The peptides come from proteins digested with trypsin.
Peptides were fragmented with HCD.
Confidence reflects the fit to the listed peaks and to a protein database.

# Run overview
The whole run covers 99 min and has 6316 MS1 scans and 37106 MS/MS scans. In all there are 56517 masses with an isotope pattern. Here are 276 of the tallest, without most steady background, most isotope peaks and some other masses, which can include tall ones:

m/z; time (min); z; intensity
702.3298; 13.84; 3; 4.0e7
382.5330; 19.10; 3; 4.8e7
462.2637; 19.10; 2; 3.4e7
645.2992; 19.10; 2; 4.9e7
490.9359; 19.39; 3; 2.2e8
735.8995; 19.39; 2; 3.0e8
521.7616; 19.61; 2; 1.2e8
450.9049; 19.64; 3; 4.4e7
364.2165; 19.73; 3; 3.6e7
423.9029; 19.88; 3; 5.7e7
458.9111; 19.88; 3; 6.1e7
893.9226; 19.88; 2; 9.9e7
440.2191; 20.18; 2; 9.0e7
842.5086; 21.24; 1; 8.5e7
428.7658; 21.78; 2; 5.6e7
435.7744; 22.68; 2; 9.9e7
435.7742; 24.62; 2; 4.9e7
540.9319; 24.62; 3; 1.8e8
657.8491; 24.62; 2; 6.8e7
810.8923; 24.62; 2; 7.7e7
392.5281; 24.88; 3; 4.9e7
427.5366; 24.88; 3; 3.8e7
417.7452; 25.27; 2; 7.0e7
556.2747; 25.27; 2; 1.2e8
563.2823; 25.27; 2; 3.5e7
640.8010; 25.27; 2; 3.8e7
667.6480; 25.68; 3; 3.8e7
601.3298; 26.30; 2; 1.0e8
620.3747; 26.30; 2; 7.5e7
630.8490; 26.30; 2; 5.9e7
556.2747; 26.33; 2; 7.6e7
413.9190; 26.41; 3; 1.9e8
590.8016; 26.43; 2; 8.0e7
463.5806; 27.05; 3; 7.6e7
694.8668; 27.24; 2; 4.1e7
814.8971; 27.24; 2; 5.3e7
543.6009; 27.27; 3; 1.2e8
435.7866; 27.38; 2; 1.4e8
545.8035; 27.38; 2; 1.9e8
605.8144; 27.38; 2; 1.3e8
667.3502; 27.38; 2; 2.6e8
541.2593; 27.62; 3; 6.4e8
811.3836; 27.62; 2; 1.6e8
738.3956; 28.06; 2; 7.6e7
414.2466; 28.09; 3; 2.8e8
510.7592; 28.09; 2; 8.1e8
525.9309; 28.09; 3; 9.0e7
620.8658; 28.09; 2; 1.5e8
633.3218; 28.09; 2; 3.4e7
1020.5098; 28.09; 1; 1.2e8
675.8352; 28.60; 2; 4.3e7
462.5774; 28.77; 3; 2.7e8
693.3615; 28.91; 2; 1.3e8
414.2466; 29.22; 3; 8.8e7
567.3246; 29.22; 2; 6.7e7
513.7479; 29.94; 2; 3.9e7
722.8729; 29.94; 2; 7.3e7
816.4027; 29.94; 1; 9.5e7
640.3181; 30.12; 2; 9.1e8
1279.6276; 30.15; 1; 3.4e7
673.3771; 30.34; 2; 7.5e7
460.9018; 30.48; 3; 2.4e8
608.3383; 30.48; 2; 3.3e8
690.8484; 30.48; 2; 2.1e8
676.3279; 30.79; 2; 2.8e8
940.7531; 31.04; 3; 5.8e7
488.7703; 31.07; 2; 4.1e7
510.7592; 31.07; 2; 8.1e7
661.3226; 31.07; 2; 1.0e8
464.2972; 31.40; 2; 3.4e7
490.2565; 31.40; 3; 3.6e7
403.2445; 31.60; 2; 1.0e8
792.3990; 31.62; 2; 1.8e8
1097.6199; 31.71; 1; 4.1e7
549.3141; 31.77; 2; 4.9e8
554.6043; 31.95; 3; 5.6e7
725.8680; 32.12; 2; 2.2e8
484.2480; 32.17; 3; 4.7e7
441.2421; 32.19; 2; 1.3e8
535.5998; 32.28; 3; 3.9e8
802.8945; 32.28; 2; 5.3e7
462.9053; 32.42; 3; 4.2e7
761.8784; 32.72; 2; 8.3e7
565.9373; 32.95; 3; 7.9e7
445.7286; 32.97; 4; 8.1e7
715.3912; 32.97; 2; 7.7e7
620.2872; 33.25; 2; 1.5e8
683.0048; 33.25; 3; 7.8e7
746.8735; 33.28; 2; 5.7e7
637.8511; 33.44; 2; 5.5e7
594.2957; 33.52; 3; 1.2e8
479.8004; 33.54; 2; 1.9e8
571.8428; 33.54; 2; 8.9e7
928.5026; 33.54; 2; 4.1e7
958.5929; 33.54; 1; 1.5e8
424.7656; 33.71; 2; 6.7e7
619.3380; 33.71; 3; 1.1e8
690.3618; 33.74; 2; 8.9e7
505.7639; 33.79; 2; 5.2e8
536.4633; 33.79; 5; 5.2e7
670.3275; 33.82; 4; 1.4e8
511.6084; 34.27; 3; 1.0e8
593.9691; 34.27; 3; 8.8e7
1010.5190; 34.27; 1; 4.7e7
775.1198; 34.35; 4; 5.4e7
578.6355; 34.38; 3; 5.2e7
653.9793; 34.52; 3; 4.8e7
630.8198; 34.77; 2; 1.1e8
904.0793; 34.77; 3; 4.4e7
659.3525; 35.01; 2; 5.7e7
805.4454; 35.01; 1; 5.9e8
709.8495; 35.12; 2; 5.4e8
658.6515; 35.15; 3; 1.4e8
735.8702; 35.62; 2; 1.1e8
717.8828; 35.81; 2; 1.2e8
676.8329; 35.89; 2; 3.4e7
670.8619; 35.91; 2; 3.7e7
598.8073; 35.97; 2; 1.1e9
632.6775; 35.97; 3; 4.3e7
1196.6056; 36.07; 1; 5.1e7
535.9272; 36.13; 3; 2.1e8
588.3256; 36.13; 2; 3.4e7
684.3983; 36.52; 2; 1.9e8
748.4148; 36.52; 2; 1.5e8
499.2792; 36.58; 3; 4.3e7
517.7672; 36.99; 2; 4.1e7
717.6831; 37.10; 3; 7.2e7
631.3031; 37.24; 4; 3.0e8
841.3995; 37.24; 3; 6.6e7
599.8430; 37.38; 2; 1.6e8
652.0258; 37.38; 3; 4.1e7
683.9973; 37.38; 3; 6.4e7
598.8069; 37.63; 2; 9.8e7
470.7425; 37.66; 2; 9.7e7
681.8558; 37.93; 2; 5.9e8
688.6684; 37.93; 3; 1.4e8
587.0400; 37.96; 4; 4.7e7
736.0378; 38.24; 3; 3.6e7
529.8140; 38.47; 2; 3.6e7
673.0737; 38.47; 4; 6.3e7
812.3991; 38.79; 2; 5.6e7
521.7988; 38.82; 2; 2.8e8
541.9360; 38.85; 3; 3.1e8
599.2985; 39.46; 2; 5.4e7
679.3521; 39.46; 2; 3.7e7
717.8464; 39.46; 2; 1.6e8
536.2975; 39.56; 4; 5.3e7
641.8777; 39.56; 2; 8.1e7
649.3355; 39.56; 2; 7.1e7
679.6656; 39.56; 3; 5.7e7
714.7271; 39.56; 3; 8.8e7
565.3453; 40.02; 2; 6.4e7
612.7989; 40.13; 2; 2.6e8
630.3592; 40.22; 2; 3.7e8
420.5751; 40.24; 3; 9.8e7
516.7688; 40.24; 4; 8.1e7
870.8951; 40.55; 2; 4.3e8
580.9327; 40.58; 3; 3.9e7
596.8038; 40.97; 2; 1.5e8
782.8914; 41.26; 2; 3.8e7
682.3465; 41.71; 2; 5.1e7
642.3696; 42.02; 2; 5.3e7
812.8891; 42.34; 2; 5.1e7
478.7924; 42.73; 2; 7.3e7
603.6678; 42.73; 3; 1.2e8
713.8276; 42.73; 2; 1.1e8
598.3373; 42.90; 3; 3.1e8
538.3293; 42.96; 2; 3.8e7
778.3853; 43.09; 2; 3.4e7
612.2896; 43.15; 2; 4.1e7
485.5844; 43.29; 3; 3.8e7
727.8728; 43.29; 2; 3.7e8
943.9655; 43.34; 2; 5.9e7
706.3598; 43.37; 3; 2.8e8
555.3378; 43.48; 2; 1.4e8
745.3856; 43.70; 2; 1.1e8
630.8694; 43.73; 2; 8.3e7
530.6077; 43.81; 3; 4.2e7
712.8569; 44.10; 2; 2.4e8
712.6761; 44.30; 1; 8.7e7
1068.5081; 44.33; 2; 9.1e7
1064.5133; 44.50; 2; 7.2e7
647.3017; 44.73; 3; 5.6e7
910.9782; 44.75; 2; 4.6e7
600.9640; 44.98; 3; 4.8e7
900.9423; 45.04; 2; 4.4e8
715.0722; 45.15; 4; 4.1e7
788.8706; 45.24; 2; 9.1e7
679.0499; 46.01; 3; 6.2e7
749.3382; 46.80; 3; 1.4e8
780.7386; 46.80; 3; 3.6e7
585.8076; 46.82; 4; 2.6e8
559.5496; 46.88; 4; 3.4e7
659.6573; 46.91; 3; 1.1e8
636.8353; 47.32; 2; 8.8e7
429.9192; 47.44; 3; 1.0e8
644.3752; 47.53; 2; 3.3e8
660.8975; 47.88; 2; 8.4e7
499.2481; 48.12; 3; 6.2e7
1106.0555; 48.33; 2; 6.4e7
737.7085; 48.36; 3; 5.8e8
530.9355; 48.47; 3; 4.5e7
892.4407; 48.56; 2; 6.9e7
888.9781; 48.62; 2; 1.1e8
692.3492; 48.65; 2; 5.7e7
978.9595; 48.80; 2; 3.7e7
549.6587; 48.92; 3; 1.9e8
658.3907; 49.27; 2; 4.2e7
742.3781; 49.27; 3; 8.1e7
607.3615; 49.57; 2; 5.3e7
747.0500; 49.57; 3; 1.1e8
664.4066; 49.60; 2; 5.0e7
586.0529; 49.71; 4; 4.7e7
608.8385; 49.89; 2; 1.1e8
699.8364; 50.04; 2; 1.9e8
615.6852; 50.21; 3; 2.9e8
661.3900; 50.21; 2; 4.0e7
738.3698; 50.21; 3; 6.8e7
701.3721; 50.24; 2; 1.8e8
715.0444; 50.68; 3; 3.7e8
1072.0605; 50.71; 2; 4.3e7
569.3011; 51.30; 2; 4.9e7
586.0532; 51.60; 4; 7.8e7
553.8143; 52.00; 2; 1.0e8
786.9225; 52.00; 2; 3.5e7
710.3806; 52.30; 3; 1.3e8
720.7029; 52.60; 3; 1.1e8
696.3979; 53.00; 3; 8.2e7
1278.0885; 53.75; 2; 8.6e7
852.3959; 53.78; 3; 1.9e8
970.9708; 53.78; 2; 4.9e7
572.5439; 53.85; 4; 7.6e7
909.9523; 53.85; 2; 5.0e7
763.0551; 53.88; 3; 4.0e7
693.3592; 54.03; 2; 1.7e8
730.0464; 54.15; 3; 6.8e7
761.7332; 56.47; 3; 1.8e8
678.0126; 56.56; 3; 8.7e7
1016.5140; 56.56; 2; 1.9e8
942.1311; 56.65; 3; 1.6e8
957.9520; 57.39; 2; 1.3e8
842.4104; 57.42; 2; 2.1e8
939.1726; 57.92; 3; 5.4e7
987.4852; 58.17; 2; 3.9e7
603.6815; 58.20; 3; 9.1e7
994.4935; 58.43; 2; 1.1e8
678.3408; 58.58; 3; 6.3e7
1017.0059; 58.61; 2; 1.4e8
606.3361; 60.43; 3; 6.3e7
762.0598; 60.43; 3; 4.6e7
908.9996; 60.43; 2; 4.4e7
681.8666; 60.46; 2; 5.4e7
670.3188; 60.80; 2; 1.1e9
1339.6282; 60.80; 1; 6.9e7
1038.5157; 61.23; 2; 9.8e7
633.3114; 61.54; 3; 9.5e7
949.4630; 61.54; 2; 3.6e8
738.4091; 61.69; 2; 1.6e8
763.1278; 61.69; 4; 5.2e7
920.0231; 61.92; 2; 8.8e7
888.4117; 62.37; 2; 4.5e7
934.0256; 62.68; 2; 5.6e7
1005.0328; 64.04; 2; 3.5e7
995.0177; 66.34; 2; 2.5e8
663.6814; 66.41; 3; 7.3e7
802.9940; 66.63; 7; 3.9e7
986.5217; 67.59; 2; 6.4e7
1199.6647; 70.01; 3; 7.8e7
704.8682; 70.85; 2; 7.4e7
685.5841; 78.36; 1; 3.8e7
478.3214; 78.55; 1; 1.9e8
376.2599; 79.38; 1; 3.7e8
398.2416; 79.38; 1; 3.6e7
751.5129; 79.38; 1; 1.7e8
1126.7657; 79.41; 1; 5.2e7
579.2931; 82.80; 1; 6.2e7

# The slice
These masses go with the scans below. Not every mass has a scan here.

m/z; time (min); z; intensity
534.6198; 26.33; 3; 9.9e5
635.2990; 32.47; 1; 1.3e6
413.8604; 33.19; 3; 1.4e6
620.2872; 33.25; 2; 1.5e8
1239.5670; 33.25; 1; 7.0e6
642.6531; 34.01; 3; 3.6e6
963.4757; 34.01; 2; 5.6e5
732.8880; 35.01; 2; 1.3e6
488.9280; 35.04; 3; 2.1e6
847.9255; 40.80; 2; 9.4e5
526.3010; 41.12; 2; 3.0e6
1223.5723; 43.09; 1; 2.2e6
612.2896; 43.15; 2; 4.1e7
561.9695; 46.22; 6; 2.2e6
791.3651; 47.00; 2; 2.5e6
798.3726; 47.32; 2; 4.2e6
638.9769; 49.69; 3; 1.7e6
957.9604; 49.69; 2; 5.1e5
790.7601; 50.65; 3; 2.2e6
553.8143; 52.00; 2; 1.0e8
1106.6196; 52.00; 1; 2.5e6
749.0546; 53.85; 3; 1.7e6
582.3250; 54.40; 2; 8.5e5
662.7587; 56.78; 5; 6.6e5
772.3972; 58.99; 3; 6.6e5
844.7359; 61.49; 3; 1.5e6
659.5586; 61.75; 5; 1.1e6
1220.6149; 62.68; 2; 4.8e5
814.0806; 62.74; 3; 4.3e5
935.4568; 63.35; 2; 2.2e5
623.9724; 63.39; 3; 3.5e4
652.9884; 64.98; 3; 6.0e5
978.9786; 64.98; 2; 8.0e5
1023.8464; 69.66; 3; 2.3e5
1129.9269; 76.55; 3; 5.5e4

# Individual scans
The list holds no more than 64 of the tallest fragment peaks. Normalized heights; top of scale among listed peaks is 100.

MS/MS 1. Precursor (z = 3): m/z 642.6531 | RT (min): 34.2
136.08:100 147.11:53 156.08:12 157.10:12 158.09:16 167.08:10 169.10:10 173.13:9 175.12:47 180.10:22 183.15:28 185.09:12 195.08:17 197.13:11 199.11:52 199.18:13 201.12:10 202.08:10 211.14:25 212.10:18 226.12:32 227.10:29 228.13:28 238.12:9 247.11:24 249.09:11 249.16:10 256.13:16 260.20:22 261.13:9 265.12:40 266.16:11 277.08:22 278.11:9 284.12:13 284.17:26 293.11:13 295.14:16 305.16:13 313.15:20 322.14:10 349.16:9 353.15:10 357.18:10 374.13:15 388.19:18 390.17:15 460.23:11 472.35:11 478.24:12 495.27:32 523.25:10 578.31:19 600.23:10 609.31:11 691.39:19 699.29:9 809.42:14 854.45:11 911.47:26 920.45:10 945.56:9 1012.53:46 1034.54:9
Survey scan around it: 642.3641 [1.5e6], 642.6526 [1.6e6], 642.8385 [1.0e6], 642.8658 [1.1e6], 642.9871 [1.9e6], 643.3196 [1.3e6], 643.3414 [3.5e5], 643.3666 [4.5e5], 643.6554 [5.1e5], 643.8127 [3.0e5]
Shortlist:
1) EYLM(+15.99)EPLPQSINPNHK | 85%
Explained peaks:
mz,ion
136.08,Y immonium
147.11,y1
265.12,a2
266.16,y2-H2O
284.17,y2
293.11,b2
295.14,int. PQS-H2O
305.16,y5(2+)
313.15,int. PQS
349.16,int. PNH
388.19,b3-H2O
390.17,int. LM(+15.99)E
478.24,y4-NH3
495.27,y4
609.31,y5
809.42,y7
1034.54,y9

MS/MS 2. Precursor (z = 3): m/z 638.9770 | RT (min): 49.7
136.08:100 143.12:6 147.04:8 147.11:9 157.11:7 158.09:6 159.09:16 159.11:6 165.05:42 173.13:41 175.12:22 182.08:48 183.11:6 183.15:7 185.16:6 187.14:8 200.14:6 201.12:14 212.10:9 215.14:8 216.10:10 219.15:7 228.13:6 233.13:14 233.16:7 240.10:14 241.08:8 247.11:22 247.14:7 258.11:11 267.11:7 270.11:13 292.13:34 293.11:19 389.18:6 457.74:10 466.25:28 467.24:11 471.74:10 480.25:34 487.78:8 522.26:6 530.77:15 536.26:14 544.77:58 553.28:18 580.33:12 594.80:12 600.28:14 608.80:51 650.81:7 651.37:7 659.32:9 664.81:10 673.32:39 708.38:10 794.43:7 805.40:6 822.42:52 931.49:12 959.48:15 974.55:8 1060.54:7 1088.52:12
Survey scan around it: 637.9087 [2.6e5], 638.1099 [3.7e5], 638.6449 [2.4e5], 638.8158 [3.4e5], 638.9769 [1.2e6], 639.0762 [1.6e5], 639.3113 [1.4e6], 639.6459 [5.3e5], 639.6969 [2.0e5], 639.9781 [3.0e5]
Shortlist:
1) RFYLAGNHEQEFLQY | 99%
Explained peaks:
mz,ion
136.08,Y immonium
182.08,y1
240.10,int. EQ-H2O
258.11,int. EQ
267.11,int. HE
292.13,y2-H2O
293.11,y2-NH3
467.24,b3
471.74,b8-NH3(2+)
480.25,b8(2+)
536.26,b9-NH3(2+)
544.77,b9(2+)
580.33,b4
600.28,b10-NH3(2+)
608.80,b10(2+)
651.37,b5
664.81,b11-NH3(2+)
673.32,b11(2+)
708.38,b6
794.43,a7
805.40,b7-NH3
822.42,b7
931.49,a8
959.48,b8
1060.54,a9
1088.52,b9

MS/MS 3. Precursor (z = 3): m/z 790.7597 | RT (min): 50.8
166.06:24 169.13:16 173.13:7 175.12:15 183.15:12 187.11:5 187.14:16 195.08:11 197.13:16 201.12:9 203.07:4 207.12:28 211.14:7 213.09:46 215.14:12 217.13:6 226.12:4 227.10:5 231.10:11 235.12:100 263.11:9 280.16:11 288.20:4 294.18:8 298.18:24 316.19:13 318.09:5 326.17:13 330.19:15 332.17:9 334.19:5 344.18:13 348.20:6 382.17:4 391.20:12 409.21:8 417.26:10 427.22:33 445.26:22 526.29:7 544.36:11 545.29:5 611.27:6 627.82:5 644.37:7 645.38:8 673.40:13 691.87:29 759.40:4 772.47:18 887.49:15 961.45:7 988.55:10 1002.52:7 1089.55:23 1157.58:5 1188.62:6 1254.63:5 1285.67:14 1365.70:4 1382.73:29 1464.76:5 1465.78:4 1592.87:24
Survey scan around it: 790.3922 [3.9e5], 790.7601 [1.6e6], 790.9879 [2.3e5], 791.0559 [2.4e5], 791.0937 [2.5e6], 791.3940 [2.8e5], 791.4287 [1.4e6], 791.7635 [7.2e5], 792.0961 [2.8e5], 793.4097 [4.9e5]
Shortlist:
1) (+42.01)-STLTVPHPLPPVSDDVEQLRK | 99%
Explained peaks:
mz,ion
169.13,int. VP-CO
173.13,int. TV-CO
183.15,int. PL-CO
187.11,int. VS
187.14,int. TL-CO
197.13,int. VP
201.12,int. TV
203.07,int. SD
207.12,int. PH-CO
211.14,int. PL
213.09,b2-H2O
215.14,int. TL
231.10,b2
235.12,int. PH
280.16,int. TVP-H2O
294.18,int. PPV
298.18,int. TVP
316.19,a3
318.09,int. SDD
326.17,b3-H2O
332.17,int. PHP
334.19,int. VPH
344.18,b3
348.20,int. HPL
427.22,b4-H2O
526.29,b5-H2O
544.36,y4
611.27,int. PPVSDD
673.40,y5
691.87,y12(2+)
772.47,y6
887.49,y7
988.55,b9
1002.52,y8
1089.55,y9
1188.62,y10
1285.67,y11
1365.70,y12-NH3
1382.73,y12
1465.78,b14-H2O
1592.87,y14

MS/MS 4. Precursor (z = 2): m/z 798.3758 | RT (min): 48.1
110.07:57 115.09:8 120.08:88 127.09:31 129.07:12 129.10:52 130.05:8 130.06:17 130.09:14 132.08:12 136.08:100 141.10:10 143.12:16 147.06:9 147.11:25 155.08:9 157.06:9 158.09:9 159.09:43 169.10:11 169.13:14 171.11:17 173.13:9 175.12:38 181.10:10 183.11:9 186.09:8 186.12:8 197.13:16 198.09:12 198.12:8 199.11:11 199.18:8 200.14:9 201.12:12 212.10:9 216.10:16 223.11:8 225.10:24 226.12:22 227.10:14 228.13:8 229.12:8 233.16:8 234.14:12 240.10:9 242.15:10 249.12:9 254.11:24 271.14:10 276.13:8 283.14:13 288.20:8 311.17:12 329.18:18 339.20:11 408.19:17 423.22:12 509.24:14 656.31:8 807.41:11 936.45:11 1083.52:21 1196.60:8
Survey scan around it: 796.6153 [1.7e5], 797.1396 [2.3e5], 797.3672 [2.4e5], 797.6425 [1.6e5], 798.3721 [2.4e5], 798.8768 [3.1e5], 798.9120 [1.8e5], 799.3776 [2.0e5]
Shortlist:
1) LGIYSDAGYFTC(+71.04)SK | 40%
Explained peaks:
mz,ion
120.08,F immonium
129.10,y1-H2O
130.09,y1-NH3
136.08,Y immonium
143.12,a2
147.11,y1
171.11,b2
234.14,y2
408.19,y3
509.24,y4
656.31,y5

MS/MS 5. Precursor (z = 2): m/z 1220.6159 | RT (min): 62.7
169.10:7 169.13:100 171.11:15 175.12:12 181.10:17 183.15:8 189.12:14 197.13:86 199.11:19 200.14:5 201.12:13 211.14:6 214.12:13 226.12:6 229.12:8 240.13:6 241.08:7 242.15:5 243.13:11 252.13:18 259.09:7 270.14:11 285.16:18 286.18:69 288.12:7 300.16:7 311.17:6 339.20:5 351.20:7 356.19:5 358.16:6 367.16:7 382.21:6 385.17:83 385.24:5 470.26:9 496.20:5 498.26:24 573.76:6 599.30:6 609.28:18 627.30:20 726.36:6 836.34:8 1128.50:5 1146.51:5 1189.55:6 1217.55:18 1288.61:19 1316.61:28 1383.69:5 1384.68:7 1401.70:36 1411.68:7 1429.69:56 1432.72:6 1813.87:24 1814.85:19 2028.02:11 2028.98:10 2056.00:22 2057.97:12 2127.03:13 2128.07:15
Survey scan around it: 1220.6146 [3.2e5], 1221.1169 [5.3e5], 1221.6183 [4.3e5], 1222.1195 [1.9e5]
Shortlist:
1) EEEEYRPAAAAVLPTADIEVPVA | 90%
Explained peaks:
mz,ion
171.11,y2-H2O
189.12,y2
214.12,int. AAA
240.13,int. PAA
241.08,b2-H2O
242.15,int. AAV
252.13,int. PTA-H2O
259.09,b2
270.14,int. PTA
285.16,int. AAAA
286.18,y3
288.12,int. TAD
300.16,int. ADI
311.17,int. PAAA
358.16,int. DIE
382.21,int. PAAAA
385.17,int. PTAD
385.24,y4
498.26,int. PTADI
609.28,b11(2+)
627.30,int. PTADIE
836.34,b6
1128.50,b10-H2O
1146.51,b10
1189.55,a11
1217.55,b11
1288.61,a12
1316.61,b12
1401.70,a13
1411.68,b13-H2O
1429.69,b13
1813.87,b17
2056.00,b19

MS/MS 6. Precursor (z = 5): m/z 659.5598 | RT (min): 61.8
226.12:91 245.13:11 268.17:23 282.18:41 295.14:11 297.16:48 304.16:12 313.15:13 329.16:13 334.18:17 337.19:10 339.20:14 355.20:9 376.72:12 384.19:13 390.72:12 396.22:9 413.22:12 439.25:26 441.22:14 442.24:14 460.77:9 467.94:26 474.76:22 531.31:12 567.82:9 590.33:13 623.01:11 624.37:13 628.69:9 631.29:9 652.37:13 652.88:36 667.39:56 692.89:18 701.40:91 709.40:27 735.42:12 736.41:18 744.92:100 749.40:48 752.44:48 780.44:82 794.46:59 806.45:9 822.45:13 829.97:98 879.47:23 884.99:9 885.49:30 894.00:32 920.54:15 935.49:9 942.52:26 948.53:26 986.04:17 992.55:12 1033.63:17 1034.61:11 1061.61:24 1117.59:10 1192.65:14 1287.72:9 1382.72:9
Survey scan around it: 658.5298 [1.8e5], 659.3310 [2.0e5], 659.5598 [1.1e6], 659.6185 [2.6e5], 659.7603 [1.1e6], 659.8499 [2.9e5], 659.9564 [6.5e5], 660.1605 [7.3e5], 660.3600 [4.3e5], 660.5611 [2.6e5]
Shortlist:
1) GDRLPLGAPALMMSPQAVSPGLVRPDLLHER | 99%
Explained peaks:
mz,ion
226.12,int. PQ
245.13,int. LM
268.17,int. PLG
282.18,int. PAL
295.14,int. SPQ-H2O
297.16,int. PQA
304.16,y2
313.15,int. SPQ
329.16,b3
339.20,int. PLGA
355.20,b7(2+)
384.19,int. SPQA
390.72,b8(2+)
396.22,int. PQAV
413.22,int. PALM
439.25,b9(2+)
441.22,y3
442.24,b4
467.94,y12(3+)
474.76,b10(2+)
531.31,b11(2+)
567.82,y9(2+)
624.37,y10(2+)
628.69,y17(3+)
631.29,int. PALMMS
652.37,b6
652.88,y11(2+)
667.39,y5
692.89,y12-NH3(2+)
701.40,y12(2+)
709.40,b7
744.92,y13(2+)
752.44,a8
780.44,b8
794.46,y14(2+)
829.97,y15(2+)
879.47,y7
884.99,y16-H2O(2+)
885.49,y16-NH3(2+)
894.00,y16(2+)
920.54,a10
942.52,y17(2+)
948.53,b10
986.04,y18(2+)
1061.61,b11
1192.65,b12
1287.72,y11-NH3

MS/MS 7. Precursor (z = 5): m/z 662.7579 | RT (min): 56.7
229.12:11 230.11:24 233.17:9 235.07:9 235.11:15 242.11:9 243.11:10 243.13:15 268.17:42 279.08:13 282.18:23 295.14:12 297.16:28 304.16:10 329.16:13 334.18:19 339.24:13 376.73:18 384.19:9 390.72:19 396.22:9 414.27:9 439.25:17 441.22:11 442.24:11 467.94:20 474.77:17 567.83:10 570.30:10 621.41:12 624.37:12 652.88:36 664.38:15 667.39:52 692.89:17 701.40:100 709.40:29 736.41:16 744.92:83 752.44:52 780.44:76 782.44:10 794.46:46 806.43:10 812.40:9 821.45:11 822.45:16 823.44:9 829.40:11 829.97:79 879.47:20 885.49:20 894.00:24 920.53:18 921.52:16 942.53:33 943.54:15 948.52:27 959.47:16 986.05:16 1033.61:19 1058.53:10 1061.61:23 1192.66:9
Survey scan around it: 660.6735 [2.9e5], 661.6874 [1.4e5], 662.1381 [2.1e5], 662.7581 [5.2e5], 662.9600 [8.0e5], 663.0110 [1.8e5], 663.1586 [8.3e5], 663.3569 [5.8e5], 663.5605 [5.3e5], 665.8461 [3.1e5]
Compared with scan 6, this peptide measures about 15.99 Da heavier. Shared peaks include scan 6's y12(2+), y12(3+), y13(2+), y14(2+), y15(2+), y16(2+), y17(2+) and y18(2+).
Shortlist:
1) GDRLPLGAPALMM(+15.99)SPQAVSPGLVRPDLLHER | 90%
2) GDRLPLGAPALM(+15.99)MSPQAVSPGLVRPDLLHER | 10%
Explained peaks (first sequence):
mz,ion
229.12,int. DL
235.07,int. M(+15.99)S
242.11,int. SPG
268.17,int. PLG
279.08,int. MM(+15.99)
282.18,int. PAL
297.16,int. PQA
304.16,y2
329.16,b3
384.19,int. SPQA
390.72,b8(2+)
396.22,int. PQAV
439.25,b9(2+)
441.22,y3
442.24,b4
467.94,y12(3+)
474.77,b10(2+)
567.83,y9(2+)
624.37,y10(2+)
652.88,y11(2+)
667.39,y5
692.89,y12-NH3(2+)
701.40,y12(2+)
709.40,b7
736.41,y13-NH3(2+)
744.92,y13(2+)
752.44,a8
780.44,b8
794.46,y14(2+)
829.97,y15(2+)
879.47,y7
885.49,y16-NH3(2+)
894.00,y16(2+)
920.53,a10
942.53,y17(2+)
948.52,b10
986.05,y18(2+)
1033.61,a11
1061.61,b11
1192.66,b12

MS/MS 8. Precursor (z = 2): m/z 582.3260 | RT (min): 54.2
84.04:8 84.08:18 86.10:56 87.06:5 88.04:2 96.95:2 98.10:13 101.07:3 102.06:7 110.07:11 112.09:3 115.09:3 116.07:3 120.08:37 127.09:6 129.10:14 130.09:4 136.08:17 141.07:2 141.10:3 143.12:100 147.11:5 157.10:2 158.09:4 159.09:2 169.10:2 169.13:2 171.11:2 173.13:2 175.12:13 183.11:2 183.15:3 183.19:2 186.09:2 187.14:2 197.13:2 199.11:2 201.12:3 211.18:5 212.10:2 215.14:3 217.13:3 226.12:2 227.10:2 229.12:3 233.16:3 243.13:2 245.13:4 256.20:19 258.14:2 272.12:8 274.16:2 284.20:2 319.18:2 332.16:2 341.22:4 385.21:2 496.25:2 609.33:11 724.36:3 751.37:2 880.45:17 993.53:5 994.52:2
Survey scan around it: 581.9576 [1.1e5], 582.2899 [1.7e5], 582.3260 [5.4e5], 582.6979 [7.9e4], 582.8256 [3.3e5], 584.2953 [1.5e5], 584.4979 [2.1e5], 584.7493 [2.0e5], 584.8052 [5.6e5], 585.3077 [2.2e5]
Shortlist:
1) (+57.02)-IIGVDLFSSR | 90%
Explained peaks:
mz,ion
86.10,L/I immonium
88.04,D immonium
112.09,R-NH3 immonium
120.08,F immonium
129.10,int. GV-CO
143.12,a1
157.10,int. GV
158.09,y1-NH3
171.11,b1
175.12,y1
201.12,int. DL-CO
229.12,int. DL
245.13,y2-NH3
256.20,a2
272.12,int. GVD
284.20,b2
332.16,y3-NH3
341.22,b3
385.21,int. IGVD
496.25,y4
609.33,y5
724.36,y6
880.45,y8
993.53,y9

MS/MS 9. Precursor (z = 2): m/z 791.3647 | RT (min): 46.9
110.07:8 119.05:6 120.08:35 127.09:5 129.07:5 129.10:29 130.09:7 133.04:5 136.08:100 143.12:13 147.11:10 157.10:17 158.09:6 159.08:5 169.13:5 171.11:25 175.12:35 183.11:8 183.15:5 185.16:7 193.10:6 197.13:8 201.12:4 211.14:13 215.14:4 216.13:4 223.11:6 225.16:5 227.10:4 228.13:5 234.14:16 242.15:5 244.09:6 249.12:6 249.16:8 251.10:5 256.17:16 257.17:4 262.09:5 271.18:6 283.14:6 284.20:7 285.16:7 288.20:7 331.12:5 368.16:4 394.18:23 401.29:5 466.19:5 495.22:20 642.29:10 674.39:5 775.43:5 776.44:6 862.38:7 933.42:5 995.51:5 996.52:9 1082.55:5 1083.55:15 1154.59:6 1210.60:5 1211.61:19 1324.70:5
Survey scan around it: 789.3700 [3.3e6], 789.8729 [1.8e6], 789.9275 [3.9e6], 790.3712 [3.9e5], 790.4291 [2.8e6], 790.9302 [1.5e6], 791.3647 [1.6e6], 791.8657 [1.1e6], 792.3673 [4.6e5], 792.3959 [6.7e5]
Shortlist:
1) LGIYSDAGYFTC(+57.02)SK | 99%
Explained peaks:
mz,ion
120.08,F immonium
129.07,int. AG
129.10,y1-H2O
130.09,y1-NH3
133.04,C(cam) immonium
136.08,Y immonium
143.12,a2
147.11,y1
171.11,b2
216.13,y2-H2O
223.11,int. YS-CO
234.14,y2
244.09,int. DAG
249.12,int. FT
251.10,int. YS
262.09,int. TC(+57.02)
284.20,b3
331.12,int. SDAG
368.16,int. GYF
394.18,y3
495.22,y4
642.29,y5
862.38,y7
933.42,y8
Looks chimeric with: VGVLGASGYTGSEILR, charge 2, m/z 789.93; its peaks: b2 157.10, y1 175.12, b3 256.17, y2 288.20, y3 401.29, y6 674.39, y7 775.43, y10 1082.55, y12 1210.60

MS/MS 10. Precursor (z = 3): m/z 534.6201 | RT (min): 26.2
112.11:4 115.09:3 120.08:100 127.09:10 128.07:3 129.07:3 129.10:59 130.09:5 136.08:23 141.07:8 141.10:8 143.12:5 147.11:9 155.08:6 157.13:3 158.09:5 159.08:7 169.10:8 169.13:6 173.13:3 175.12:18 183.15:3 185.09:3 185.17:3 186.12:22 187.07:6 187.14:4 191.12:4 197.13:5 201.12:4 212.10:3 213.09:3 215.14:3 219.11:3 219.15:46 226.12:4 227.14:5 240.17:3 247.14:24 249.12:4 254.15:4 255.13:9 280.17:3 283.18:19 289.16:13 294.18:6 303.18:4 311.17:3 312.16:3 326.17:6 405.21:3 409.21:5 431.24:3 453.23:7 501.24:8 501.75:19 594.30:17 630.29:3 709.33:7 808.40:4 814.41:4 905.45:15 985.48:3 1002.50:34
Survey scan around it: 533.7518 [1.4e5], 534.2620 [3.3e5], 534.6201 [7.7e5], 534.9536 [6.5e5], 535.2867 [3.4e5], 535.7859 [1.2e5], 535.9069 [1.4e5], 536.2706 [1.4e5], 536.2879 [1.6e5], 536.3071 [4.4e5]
Shortlist:
1) VFAPGKPPVDYQGAR | 99%
Explained peaks:
mz,ion
120.08,F immonium
127.09,int. PG-CO
129.07,int. GA
136.08,Y immonium
141.10,int. AP-CO
155.08,int. PG
158.09,y1-NH3
169.10,int. AP
169.13,int. PV-CO
175.12,y1
186.12,int. GK
191.12,int. FA-CO
197.13,int. PV
219.11,int. FA
219.15,a2
226.12,int. APG
247.14,b2
283.18,int. PGK
294.18,int. PPV
303.18,y3
312.16,int. PVD
409.21,int. PPVD
431.24,y4
453.23,y8(2+)
501.75,y9(2+)
594.30,y5
709.33,y6
808.40,y7
905.45,y8
985.48,y9-NH3
1002.50,y9

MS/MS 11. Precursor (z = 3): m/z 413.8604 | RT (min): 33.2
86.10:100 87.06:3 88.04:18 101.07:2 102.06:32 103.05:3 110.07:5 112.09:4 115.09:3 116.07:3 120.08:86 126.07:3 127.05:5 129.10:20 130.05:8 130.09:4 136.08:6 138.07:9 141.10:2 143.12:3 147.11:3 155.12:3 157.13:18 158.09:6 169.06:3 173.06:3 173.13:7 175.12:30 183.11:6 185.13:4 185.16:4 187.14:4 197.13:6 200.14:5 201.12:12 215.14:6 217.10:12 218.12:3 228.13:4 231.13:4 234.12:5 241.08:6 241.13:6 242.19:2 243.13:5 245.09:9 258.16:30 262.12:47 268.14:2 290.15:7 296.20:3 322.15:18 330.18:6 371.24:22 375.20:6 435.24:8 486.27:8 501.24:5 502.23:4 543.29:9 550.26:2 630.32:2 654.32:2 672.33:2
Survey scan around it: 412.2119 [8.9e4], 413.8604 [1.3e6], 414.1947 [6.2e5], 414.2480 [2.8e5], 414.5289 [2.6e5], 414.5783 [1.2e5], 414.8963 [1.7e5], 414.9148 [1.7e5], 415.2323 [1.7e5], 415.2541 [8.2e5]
Shortlist:
1) FNLEEGDIM(+15.99)R | 99%
Explained peaks:
mz,ion
86.10,L/I immonium
87.06,N immonium
88.04,D immonium
102.06,E immonium
112.09,R-NH3 immonium
120.08,F immonium
158.09,y1-NH3
173.06,int. GD
175.12,y1
200.14,int. NL-CO
215.14,int. LE-CO
218.12,y3(2+)
228.13,int. NL
234.12,a2
243.13,int. LE
245.09,b2-NH3
258.16,y2-CH4SO
262.12,b2
322.15,y2
371.24,y3-CH4SO
375.20,b3
435.24,y3
486.27,y4-CH4SO
543.29,y5-CH4SO
550.26,y4
672.33,y6-CH4SO

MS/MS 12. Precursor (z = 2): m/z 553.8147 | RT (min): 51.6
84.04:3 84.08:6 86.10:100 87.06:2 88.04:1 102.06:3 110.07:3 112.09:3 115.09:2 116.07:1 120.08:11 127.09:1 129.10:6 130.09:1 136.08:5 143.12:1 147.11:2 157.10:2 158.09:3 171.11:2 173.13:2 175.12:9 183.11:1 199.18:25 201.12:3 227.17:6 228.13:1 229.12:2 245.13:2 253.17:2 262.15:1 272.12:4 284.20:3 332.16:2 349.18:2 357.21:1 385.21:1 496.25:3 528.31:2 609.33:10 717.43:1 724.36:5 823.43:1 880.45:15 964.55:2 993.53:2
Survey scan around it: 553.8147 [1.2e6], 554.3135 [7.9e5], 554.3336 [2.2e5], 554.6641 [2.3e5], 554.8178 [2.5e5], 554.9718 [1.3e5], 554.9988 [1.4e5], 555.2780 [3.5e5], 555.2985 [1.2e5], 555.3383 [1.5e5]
Against scan 8, the neutral mass is about 57.02 Da lighter. The peaks in common include that scan's y1, y4, y5, y6, y8 and y9. Moved by the same mass: scan 8's b2 to 227.17, b3 to 284.20.
Shortlist:
1) IIGVDLFSSR | 99%
Explained peaks:
mz,ion
86.10,L/I immonium
88.04,D immonium
112.09,R-NH3 immonium
120.08,F immonium
129.10,int. GV-CO
143.12,int. IG-CO
157.10,int. GV
158.09,y1-NH3
171.11,int. IG
175.12,y1
199.18,a2
201.12,int. DL-CO
227.17,b2
229.12,int. DL
245.13,y2-NH3
262.15,y2
272.12,int. GVD
284.20,b3
332.16,y3-NH3
349.18,y3
385.21,int. IGVD
496.25,y4
609.33,y5
724.36,y6
823.43,y7
880.45,y8
993.53,y9

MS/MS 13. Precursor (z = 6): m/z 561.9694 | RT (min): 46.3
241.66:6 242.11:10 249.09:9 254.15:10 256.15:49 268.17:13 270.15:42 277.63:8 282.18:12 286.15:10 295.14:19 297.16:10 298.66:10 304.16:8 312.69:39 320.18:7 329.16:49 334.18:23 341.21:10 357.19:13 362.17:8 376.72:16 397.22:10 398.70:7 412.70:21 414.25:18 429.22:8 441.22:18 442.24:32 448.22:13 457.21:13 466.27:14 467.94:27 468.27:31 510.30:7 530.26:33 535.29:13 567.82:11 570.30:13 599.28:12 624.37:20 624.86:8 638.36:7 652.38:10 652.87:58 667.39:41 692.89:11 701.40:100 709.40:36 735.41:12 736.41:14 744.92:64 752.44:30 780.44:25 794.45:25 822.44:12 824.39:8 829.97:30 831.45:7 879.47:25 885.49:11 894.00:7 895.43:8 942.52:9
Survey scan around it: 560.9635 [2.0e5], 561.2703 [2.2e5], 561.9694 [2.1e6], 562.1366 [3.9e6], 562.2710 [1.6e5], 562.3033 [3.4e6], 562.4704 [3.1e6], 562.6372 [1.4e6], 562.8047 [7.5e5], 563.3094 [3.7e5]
Shortlist: none found

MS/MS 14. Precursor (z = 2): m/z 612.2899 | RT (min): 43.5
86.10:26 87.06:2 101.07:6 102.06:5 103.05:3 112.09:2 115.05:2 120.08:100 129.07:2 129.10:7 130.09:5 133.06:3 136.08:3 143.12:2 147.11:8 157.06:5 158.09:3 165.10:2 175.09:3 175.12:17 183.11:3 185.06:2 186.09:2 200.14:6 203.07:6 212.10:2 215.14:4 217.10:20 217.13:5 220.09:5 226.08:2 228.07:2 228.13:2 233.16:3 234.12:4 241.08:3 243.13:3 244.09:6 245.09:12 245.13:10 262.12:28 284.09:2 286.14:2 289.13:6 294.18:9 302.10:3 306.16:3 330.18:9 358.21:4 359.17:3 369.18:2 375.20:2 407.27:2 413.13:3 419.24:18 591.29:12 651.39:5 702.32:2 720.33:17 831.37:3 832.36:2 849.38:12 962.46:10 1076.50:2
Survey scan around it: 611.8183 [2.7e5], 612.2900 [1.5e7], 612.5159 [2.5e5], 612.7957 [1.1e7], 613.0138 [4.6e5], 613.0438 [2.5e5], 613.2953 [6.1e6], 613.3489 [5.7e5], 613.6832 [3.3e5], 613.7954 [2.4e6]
Relative to scan 11, the neutral mass is about 15.99 Da lighter. Shared peaks include that scan's b2, b3 and y1. Shifted by that mass: scan 11's y2 to 306.16, y3 to 419.24.
Shortlist:
1) FNLEEGDIMR | 99%
Explained peaks:
mz,ion
86.10,L/I immonium
87.06,N immonium
102.06,E immonium
112.09,R-NH3 immonium
120.08,F immonium
158.09,y1-NH3
175.12,y1
200.14,int. NL-CO
215.14,int. LE-CO
228.13,int. NL
234.12,a2
243.13,int. LE
245.09,b2-NH3
262.12,b2
284.09,int. EGD-H2O
286.14,int. GDI
289.13,y2-NH3
302.10,int. EGD
306.16,y2
375.20,b3
419.24,y3
591.29,y5
702.32,y6-H2O
720.33,y6
831.37,y7-H2O
832.36,y7-NH3
849.38,y7
962.46,y8
1076.50,y9

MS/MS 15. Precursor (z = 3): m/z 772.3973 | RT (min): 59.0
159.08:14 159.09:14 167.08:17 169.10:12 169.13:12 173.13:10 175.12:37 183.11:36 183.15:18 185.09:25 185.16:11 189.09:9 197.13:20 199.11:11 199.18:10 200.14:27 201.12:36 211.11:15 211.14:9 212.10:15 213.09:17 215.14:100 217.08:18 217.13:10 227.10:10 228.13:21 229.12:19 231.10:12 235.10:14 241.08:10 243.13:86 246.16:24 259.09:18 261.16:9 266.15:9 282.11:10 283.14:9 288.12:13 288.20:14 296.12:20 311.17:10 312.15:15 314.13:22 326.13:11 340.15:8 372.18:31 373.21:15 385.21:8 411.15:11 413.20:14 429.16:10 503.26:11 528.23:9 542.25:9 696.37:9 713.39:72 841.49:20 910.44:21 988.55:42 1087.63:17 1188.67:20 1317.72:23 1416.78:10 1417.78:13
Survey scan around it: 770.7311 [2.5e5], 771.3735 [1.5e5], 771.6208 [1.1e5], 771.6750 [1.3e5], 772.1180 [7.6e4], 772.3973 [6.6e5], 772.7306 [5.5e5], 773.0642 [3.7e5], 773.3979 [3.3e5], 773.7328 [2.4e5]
Shortlist:
1) LEEVDPSEVETVFKPLGAEAR | 99%
Explained peaks:
mz,ion
167.08,int. PS-H2O
173.13,int. TV-CO
175.12,y1
183.11,int. TV-H2O
183.15,int. PL-CO
185.09,int. PS
189.09,int. SE-CO
201.12,int. TV
211.11,int. EV-H2O
211.14,int. PL
213.09,int. DP
215.14,a2
217.08,int. SE
229.12,int. EV
231.10,int. ET
241.08,int. EE-H2O
243.13,b2
246.16,y2
259.09,int. EE
296.12,int. PSE-H2O
312.15,int. VDP
314.13,int. PSE
372.18,b3
413.20,int. PSEV
429.16,int. DPSE
503.26,y5
542.25,int. PSEVE
696.37,y7-NH3
713.39,y7
841.49,y8
988.55,y9
1087.63,y10
1188.67,y11
1317.72,y12
1416.78,y13
1417.78,y13 13C

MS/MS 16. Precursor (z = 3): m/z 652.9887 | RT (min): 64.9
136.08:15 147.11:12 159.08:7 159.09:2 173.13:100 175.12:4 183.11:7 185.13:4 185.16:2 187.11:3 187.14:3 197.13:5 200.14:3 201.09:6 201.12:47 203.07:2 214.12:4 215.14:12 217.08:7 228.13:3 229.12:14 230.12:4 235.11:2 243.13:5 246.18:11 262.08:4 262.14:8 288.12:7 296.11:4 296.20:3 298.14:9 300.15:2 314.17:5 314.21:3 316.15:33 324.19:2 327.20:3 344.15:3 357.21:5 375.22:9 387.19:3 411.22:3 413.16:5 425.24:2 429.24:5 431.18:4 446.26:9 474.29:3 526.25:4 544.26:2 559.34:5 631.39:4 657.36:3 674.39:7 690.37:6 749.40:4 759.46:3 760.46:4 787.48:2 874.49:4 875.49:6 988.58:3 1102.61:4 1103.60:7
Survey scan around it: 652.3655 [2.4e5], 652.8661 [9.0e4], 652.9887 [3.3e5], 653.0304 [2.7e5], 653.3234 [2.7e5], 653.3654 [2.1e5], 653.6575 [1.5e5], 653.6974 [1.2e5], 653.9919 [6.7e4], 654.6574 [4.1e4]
Shortlist:
1) ELVTC(+57.02)YAESTLSEVIDK | 90%
Explained peaks:
mz,ion
136.08,Y immonium
147.11,y1
215.14,a2
243.13,b2
262.14,y2
314.21,a3
324.19,b3-H2O
357.21,y3-H2O
375.22,y3
425.24,b4-H2O
474.29,y4
690.37,y6
Looks chimeric with: SLDLDSIIAEVK, charge 2, m/z 651.86; its peaks: b2 201.12, y2 246.18, b3 316.15, b4 429.24, y4 446.26, b5 544.26, y5 559.34, y7 759.46, y8 874.49

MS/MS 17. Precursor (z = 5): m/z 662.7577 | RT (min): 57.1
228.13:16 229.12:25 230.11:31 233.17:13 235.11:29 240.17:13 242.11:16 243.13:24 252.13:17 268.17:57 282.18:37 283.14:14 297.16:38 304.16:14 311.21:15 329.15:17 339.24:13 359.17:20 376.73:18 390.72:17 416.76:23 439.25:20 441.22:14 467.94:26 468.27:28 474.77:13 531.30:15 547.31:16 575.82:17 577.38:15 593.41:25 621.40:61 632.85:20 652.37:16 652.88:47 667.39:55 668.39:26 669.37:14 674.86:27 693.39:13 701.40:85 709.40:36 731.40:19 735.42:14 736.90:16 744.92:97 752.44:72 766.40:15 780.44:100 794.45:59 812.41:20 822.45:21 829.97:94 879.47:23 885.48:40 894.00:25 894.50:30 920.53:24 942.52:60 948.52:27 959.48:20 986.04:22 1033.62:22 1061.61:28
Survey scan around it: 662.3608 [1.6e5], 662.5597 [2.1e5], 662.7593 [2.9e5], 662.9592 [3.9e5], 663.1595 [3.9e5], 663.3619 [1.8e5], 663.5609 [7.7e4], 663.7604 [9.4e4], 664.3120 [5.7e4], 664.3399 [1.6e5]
Same precursor as scan 7 and at about the same time. Recurring here: scan 7's y12(2+), y12(3+), y13(2+), y14(2+), y15(2+), y16(2+), y17(2+) and y18(2+).
Shortlist:
1) GDRLPLGAPALMM(+15.99)SPQAVSPGLVRPDLLHER | 55%
2) GDRLPLGAPALM(+15.99)MSPQAVSPGLVRPDLLHER | 40%
Explained peaks (first sequence):
mz,ion
229.12,int. DL
242.11,int. SPG
268.17,int. PLG
282.18,int. PAL
297.16,int. PQA
304.16,y2
329.15,b3
390.72,b8(2+)
439.25,b9(2+)
441.22,y3
467.94,y12(3+)
468.27,y12(3+) 13C
474.77,b10(2+)
531.30,b11(2+)
652.37,b6
652.88,y11(2+)
667.39,y5
701.40,y12(2+)
709.40,b7
744.92,y13(2+)
752.44,a8
780.44,b8
794.45,y14(2+)
829.97,y15(2+)
879.47,y7
885.48,y16-NH3(2+)
894.00,y16(2+)
894.50,y16(2+) 13C
920.53,a10
942.52,y17(2+)
948.52,b10
986.04,y18(2+)
1033.62,a11
1061.61,b11

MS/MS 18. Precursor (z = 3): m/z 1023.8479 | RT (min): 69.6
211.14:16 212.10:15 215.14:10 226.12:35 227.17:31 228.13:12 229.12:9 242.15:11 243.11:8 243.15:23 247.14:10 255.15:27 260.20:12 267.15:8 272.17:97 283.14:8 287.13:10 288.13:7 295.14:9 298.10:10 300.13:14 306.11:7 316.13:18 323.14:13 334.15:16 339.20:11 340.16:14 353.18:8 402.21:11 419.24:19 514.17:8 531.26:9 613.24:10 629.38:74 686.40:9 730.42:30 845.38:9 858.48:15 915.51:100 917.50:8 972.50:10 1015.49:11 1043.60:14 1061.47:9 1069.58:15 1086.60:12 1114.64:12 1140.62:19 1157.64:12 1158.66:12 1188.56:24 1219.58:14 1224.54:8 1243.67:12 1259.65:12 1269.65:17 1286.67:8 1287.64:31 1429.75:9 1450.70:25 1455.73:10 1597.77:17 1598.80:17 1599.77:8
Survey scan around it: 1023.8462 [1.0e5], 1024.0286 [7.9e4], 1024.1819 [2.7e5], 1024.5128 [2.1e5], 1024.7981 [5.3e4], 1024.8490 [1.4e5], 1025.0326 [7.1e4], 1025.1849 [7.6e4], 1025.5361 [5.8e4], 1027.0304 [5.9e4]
Shortlist:
1) ILFTSLC(+57.02)HTDVYFWEAK(+43.01)GQTPLFPR | 90%
Explained peaks:
mz,ion
211.14,int. PL
227.17,b2
243.15,int. AK(+43.01)
255.15,y2-NH3
272.17,y2
287.13,int. GQT
288.13,int. WE-CO
298.10,int. C(+57.02)H
316.13,int. WE
334.15,int. FW
402.21,y3-NH3
419.24,y3
514.17,int. C(+57.02)HTD
629.38,y5
730.42,y6
858.48,y7
915.51,y8
972.50,b8
1069.58,y9-NH3
1086.60,y9
1140.62,y10-NH3
1157.64,y10
1188.56,b10
1259.65,a11
1287.64,b11
1450.70,b12
1455.73,y12-NH3
1597.77,b13

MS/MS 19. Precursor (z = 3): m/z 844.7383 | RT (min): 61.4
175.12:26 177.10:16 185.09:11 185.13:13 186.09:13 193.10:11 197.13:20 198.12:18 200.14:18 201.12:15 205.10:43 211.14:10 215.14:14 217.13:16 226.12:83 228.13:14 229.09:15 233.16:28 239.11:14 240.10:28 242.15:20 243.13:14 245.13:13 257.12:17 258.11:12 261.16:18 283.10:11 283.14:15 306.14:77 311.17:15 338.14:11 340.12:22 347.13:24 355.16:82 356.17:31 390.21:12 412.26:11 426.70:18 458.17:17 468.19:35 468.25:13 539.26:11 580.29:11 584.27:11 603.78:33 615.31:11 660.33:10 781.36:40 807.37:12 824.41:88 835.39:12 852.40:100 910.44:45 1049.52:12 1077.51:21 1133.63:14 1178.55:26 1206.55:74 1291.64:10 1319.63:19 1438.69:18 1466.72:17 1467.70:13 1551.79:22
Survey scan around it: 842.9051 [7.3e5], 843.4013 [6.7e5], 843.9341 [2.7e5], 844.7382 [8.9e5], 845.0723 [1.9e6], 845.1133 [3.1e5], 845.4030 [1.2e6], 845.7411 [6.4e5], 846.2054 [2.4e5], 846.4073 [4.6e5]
Shortlist:
1) AFHMPPSSGSAPVNLEPFFESAGR | 55%
Explained peaks:
mz,ion
175.12,y1
356.17,b3
390.21,y4
584.27,b5
910.44,y8

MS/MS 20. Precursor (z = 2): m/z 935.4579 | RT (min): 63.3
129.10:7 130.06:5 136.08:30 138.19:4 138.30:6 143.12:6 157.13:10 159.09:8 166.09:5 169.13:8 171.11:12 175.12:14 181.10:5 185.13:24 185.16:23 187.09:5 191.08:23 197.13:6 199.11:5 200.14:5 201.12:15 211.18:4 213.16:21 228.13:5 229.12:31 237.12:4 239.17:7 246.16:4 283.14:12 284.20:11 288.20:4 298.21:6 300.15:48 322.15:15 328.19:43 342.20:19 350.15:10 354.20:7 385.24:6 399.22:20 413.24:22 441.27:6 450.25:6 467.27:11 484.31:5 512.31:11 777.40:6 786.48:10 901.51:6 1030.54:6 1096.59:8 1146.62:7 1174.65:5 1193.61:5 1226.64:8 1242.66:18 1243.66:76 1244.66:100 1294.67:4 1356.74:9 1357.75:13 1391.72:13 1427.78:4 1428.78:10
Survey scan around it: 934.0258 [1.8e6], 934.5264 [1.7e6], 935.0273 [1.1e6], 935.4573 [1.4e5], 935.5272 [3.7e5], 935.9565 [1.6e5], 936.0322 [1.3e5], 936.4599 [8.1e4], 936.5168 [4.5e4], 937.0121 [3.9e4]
Shortlist:
1) YWEPTYEDSLNLIAR | 90%
Explained peaks:
mz,ion
136.08,Y immonium
159.09,W immonium
175.12,y1
246.16,y2
322.15,a2
350.15,b2
786.48,y7
901.51,y8
1030.54,y9
1193.61,y10
1294.67,y11
1391.72,y12

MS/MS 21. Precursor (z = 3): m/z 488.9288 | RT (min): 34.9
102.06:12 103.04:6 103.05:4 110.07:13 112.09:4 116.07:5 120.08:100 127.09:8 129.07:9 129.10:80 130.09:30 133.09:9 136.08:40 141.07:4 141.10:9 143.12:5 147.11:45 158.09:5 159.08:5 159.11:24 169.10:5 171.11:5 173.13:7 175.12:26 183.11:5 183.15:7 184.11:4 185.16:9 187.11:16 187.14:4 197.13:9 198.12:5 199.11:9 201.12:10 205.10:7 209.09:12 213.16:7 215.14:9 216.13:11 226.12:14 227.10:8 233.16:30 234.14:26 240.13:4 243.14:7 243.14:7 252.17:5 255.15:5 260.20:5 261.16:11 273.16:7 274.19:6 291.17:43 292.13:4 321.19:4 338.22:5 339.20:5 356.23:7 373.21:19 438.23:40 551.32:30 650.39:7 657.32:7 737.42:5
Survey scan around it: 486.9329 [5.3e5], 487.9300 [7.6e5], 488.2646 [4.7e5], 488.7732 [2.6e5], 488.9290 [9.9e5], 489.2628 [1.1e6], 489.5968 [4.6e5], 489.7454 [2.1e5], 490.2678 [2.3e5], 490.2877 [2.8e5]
Shortlist:
1) NKLEGDASVLFGSK | 99%
Explained peaks:
mz,ion
102.06,E immonium
120.08,F immonium
129.10,y1-H2O
130.09,y1-NH3
141.07,int. AS-H2O
147.11,y1
159.08,int. AS
159.11,int. SV-CO
169.10,int. SV-H2O
185.16,int. VL-CO
187.11,int. SV
205.10,int. FG
213.16,int. VL
216.13,y2-H2O
226.12,b2-NH3
233.16,int. LF-CO
234.14,y2
243.14,b4(2+)
243.14,b2
261.16,int. LF
273.16,y3-H2O
291.17,y3
292.13,int. FGS
338.22,b3-H2O
339.20,b3-NH3
356.23,b3
438.23,y4
551.32,y5
650.39,y6
657.32,b6
737.42,y7

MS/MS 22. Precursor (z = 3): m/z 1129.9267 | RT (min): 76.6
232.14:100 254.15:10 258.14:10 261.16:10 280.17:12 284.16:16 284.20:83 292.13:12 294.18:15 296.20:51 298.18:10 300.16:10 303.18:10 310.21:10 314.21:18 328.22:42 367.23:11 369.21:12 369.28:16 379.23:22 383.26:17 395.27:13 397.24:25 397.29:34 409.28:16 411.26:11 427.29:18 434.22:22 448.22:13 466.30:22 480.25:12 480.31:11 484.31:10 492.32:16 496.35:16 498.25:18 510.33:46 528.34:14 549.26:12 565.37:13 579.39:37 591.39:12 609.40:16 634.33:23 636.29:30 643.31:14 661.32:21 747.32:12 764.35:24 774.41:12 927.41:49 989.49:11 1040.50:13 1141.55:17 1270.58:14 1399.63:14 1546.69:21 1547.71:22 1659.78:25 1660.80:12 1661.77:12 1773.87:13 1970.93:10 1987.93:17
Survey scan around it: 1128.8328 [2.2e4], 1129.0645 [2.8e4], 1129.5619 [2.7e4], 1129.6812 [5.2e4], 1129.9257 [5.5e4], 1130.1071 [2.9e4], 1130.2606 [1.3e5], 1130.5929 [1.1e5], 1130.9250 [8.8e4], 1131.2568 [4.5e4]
Shortlist:
1) TLLVTVPTLGEYISGAILFEETLYQSTTDGR | 99%
Explained peaks:
mz,ion
232.14,y2
258.14,int. ISG
261.16,int. LF
280.17,int. TVP-H2O
292.13,int. YQ
296.20,int. LVT-H2O
298.18,int. TVP
300.16,int. LGE
310.21,b3-H2O
314.21,int. LVT
328.22,b3
369.21,int. PTLG
397.24,int. VTVP
409.28,b4-H2O
411.26,int. VPTL
427.29,b4
448.22,y4
498.25,int. PTLGE
510.33,b5-H2O
528.34,b5
549.26,y5
609.40,b6-H2O
636.29,y6
747.32,y7-NH3
764.35,y7
927.41,y8
1040.50,y9
1141.55,y10
1270.58,y11
1399.63,y12
1546.69,y13
1659.78,y14
1970.93,y18-NH3
1987.93,y18

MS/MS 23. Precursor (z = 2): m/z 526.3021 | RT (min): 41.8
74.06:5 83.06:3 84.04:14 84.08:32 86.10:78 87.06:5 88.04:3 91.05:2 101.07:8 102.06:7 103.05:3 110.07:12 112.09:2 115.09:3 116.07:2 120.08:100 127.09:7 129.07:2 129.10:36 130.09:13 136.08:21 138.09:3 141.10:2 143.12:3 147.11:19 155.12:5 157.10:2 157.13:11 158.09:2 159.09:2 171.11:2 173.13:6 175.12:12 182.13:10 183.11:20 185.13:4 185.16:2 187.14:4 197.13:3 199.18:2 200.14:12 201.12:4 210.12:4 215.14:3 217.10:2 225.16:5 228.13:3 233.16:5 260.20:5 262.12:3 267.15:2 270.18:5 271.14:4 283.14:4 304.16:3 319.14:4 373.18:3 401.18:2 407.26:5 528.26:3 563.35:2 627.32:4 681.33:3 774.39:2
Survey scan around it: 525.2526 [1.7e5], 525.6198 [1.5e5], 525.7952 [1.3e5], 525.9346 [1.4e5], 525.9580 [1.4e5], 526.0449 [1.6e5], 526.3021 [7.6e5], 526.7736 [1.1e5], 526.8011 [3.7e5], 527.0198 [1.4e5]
Shortlist:
1) QVFNGVFLK | 98%
Explained peaks:
mz,ion
84.04,Q-NH3 immonium
84.08,K-NH3 immonium
86.10,L/I immonium
87.06,N immonium
101.07,a1
120.08,F immonium
129.10,y1-H2O
130.09,y1-NH3
147.11,y1
157.10,int. GV
200.14,a2
210.12,b2-H2O
228.13,b2
260.20,y2
262.12,int. FN
271.14,int. NGV
304.16,int. GVF
319.14,int. FNG
407.26,y3
528.26,b5-H2O
563.35,y5
627.32,b6-H2O
774.39,b7-H2O

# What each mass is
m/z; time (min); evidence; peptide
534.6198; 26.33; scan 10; VFAPGKPPVDYQGAR
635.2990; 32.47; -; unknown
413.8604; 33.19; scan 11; FNLEEGDIM(+15.99)R
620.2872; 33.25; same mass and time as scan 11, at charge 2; FNLEEGDIM(+15.99)R
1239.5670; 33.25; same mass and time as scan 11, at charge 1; FNLEEGDIM(+15.99)R
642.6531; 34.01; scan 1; EYLM(+15.99)EPLPQSINPNHK
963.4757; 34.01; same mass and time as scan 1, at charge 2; EYLM(+15.99)EPLPQSINPNHK
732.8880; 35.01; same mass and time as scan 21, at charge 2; NKLEGDASVLFGSK
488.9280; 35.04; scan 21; NKLEGDASVLFGSK
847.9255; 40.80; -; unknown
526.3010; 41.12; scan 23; QVFNGVFLK
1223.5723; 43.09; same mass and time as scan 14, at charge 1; FNLEEGDIMR
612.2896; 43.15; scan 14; FNLEEGDIMR
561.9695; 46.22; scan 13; unknown
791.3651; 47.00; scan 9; LGIYSDAGYFTC(+57.02)SK
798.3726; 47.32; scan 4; LGIYSDAGYFTC(+71.04)SK (only a guess)
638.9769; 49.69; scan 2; RFYLAGNHEQEFLQY
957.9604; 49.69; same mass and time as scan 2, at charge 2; RFYLAGNHEQEFLQY
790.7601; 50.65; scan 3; (+42.01)-STLTVPHPLPPVSDDVEQLRK
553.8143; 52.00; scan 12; IIGVDLFSSR
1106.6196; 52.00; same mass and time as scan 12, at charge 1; IIGVDLFSSR
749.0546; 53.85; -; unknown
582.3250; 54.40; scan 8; (+57.02)-IIGVDLFSSR
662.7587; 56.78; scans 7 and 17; GDRLPLGAPALMM(+15.99)SPQAVSPGLVRPDLLHER (site uncertain)
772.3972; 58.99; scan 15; LEEVDPSEVETVFKPLGAEAR
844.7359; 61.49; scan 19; AFHMPPSSGSAPVNLEPFFESAGR (uncertain)
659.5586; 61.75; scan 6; GDRLPLGAPALMMSPQAVSPGLVRPDLLHER
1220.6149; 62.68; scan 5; EEEEYRPAAAAVLPTADIEVPVA
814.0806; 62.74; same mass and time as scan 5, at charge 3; EEEEYRPAAAAVLPTADIEVPVA
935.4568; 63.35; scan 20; YWEPTYEDSLNLIAR
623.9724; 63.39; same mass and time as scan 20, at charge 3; YWEPTYEDSLNLIAR
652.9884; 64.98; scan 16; ELVTC(+57.02)YAESTLSEVIDK
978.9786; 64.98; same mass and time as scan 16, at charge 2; ELVTC(+57.02)YAESTLSEVIDK
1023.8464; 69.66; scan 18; ILFTSLC(+57.02)HTDVYFWEAK(+43.01)GQTPLFPR
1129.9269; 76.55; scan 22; TLLVTVPTLGEYISGAILFEETLYQSTTDGR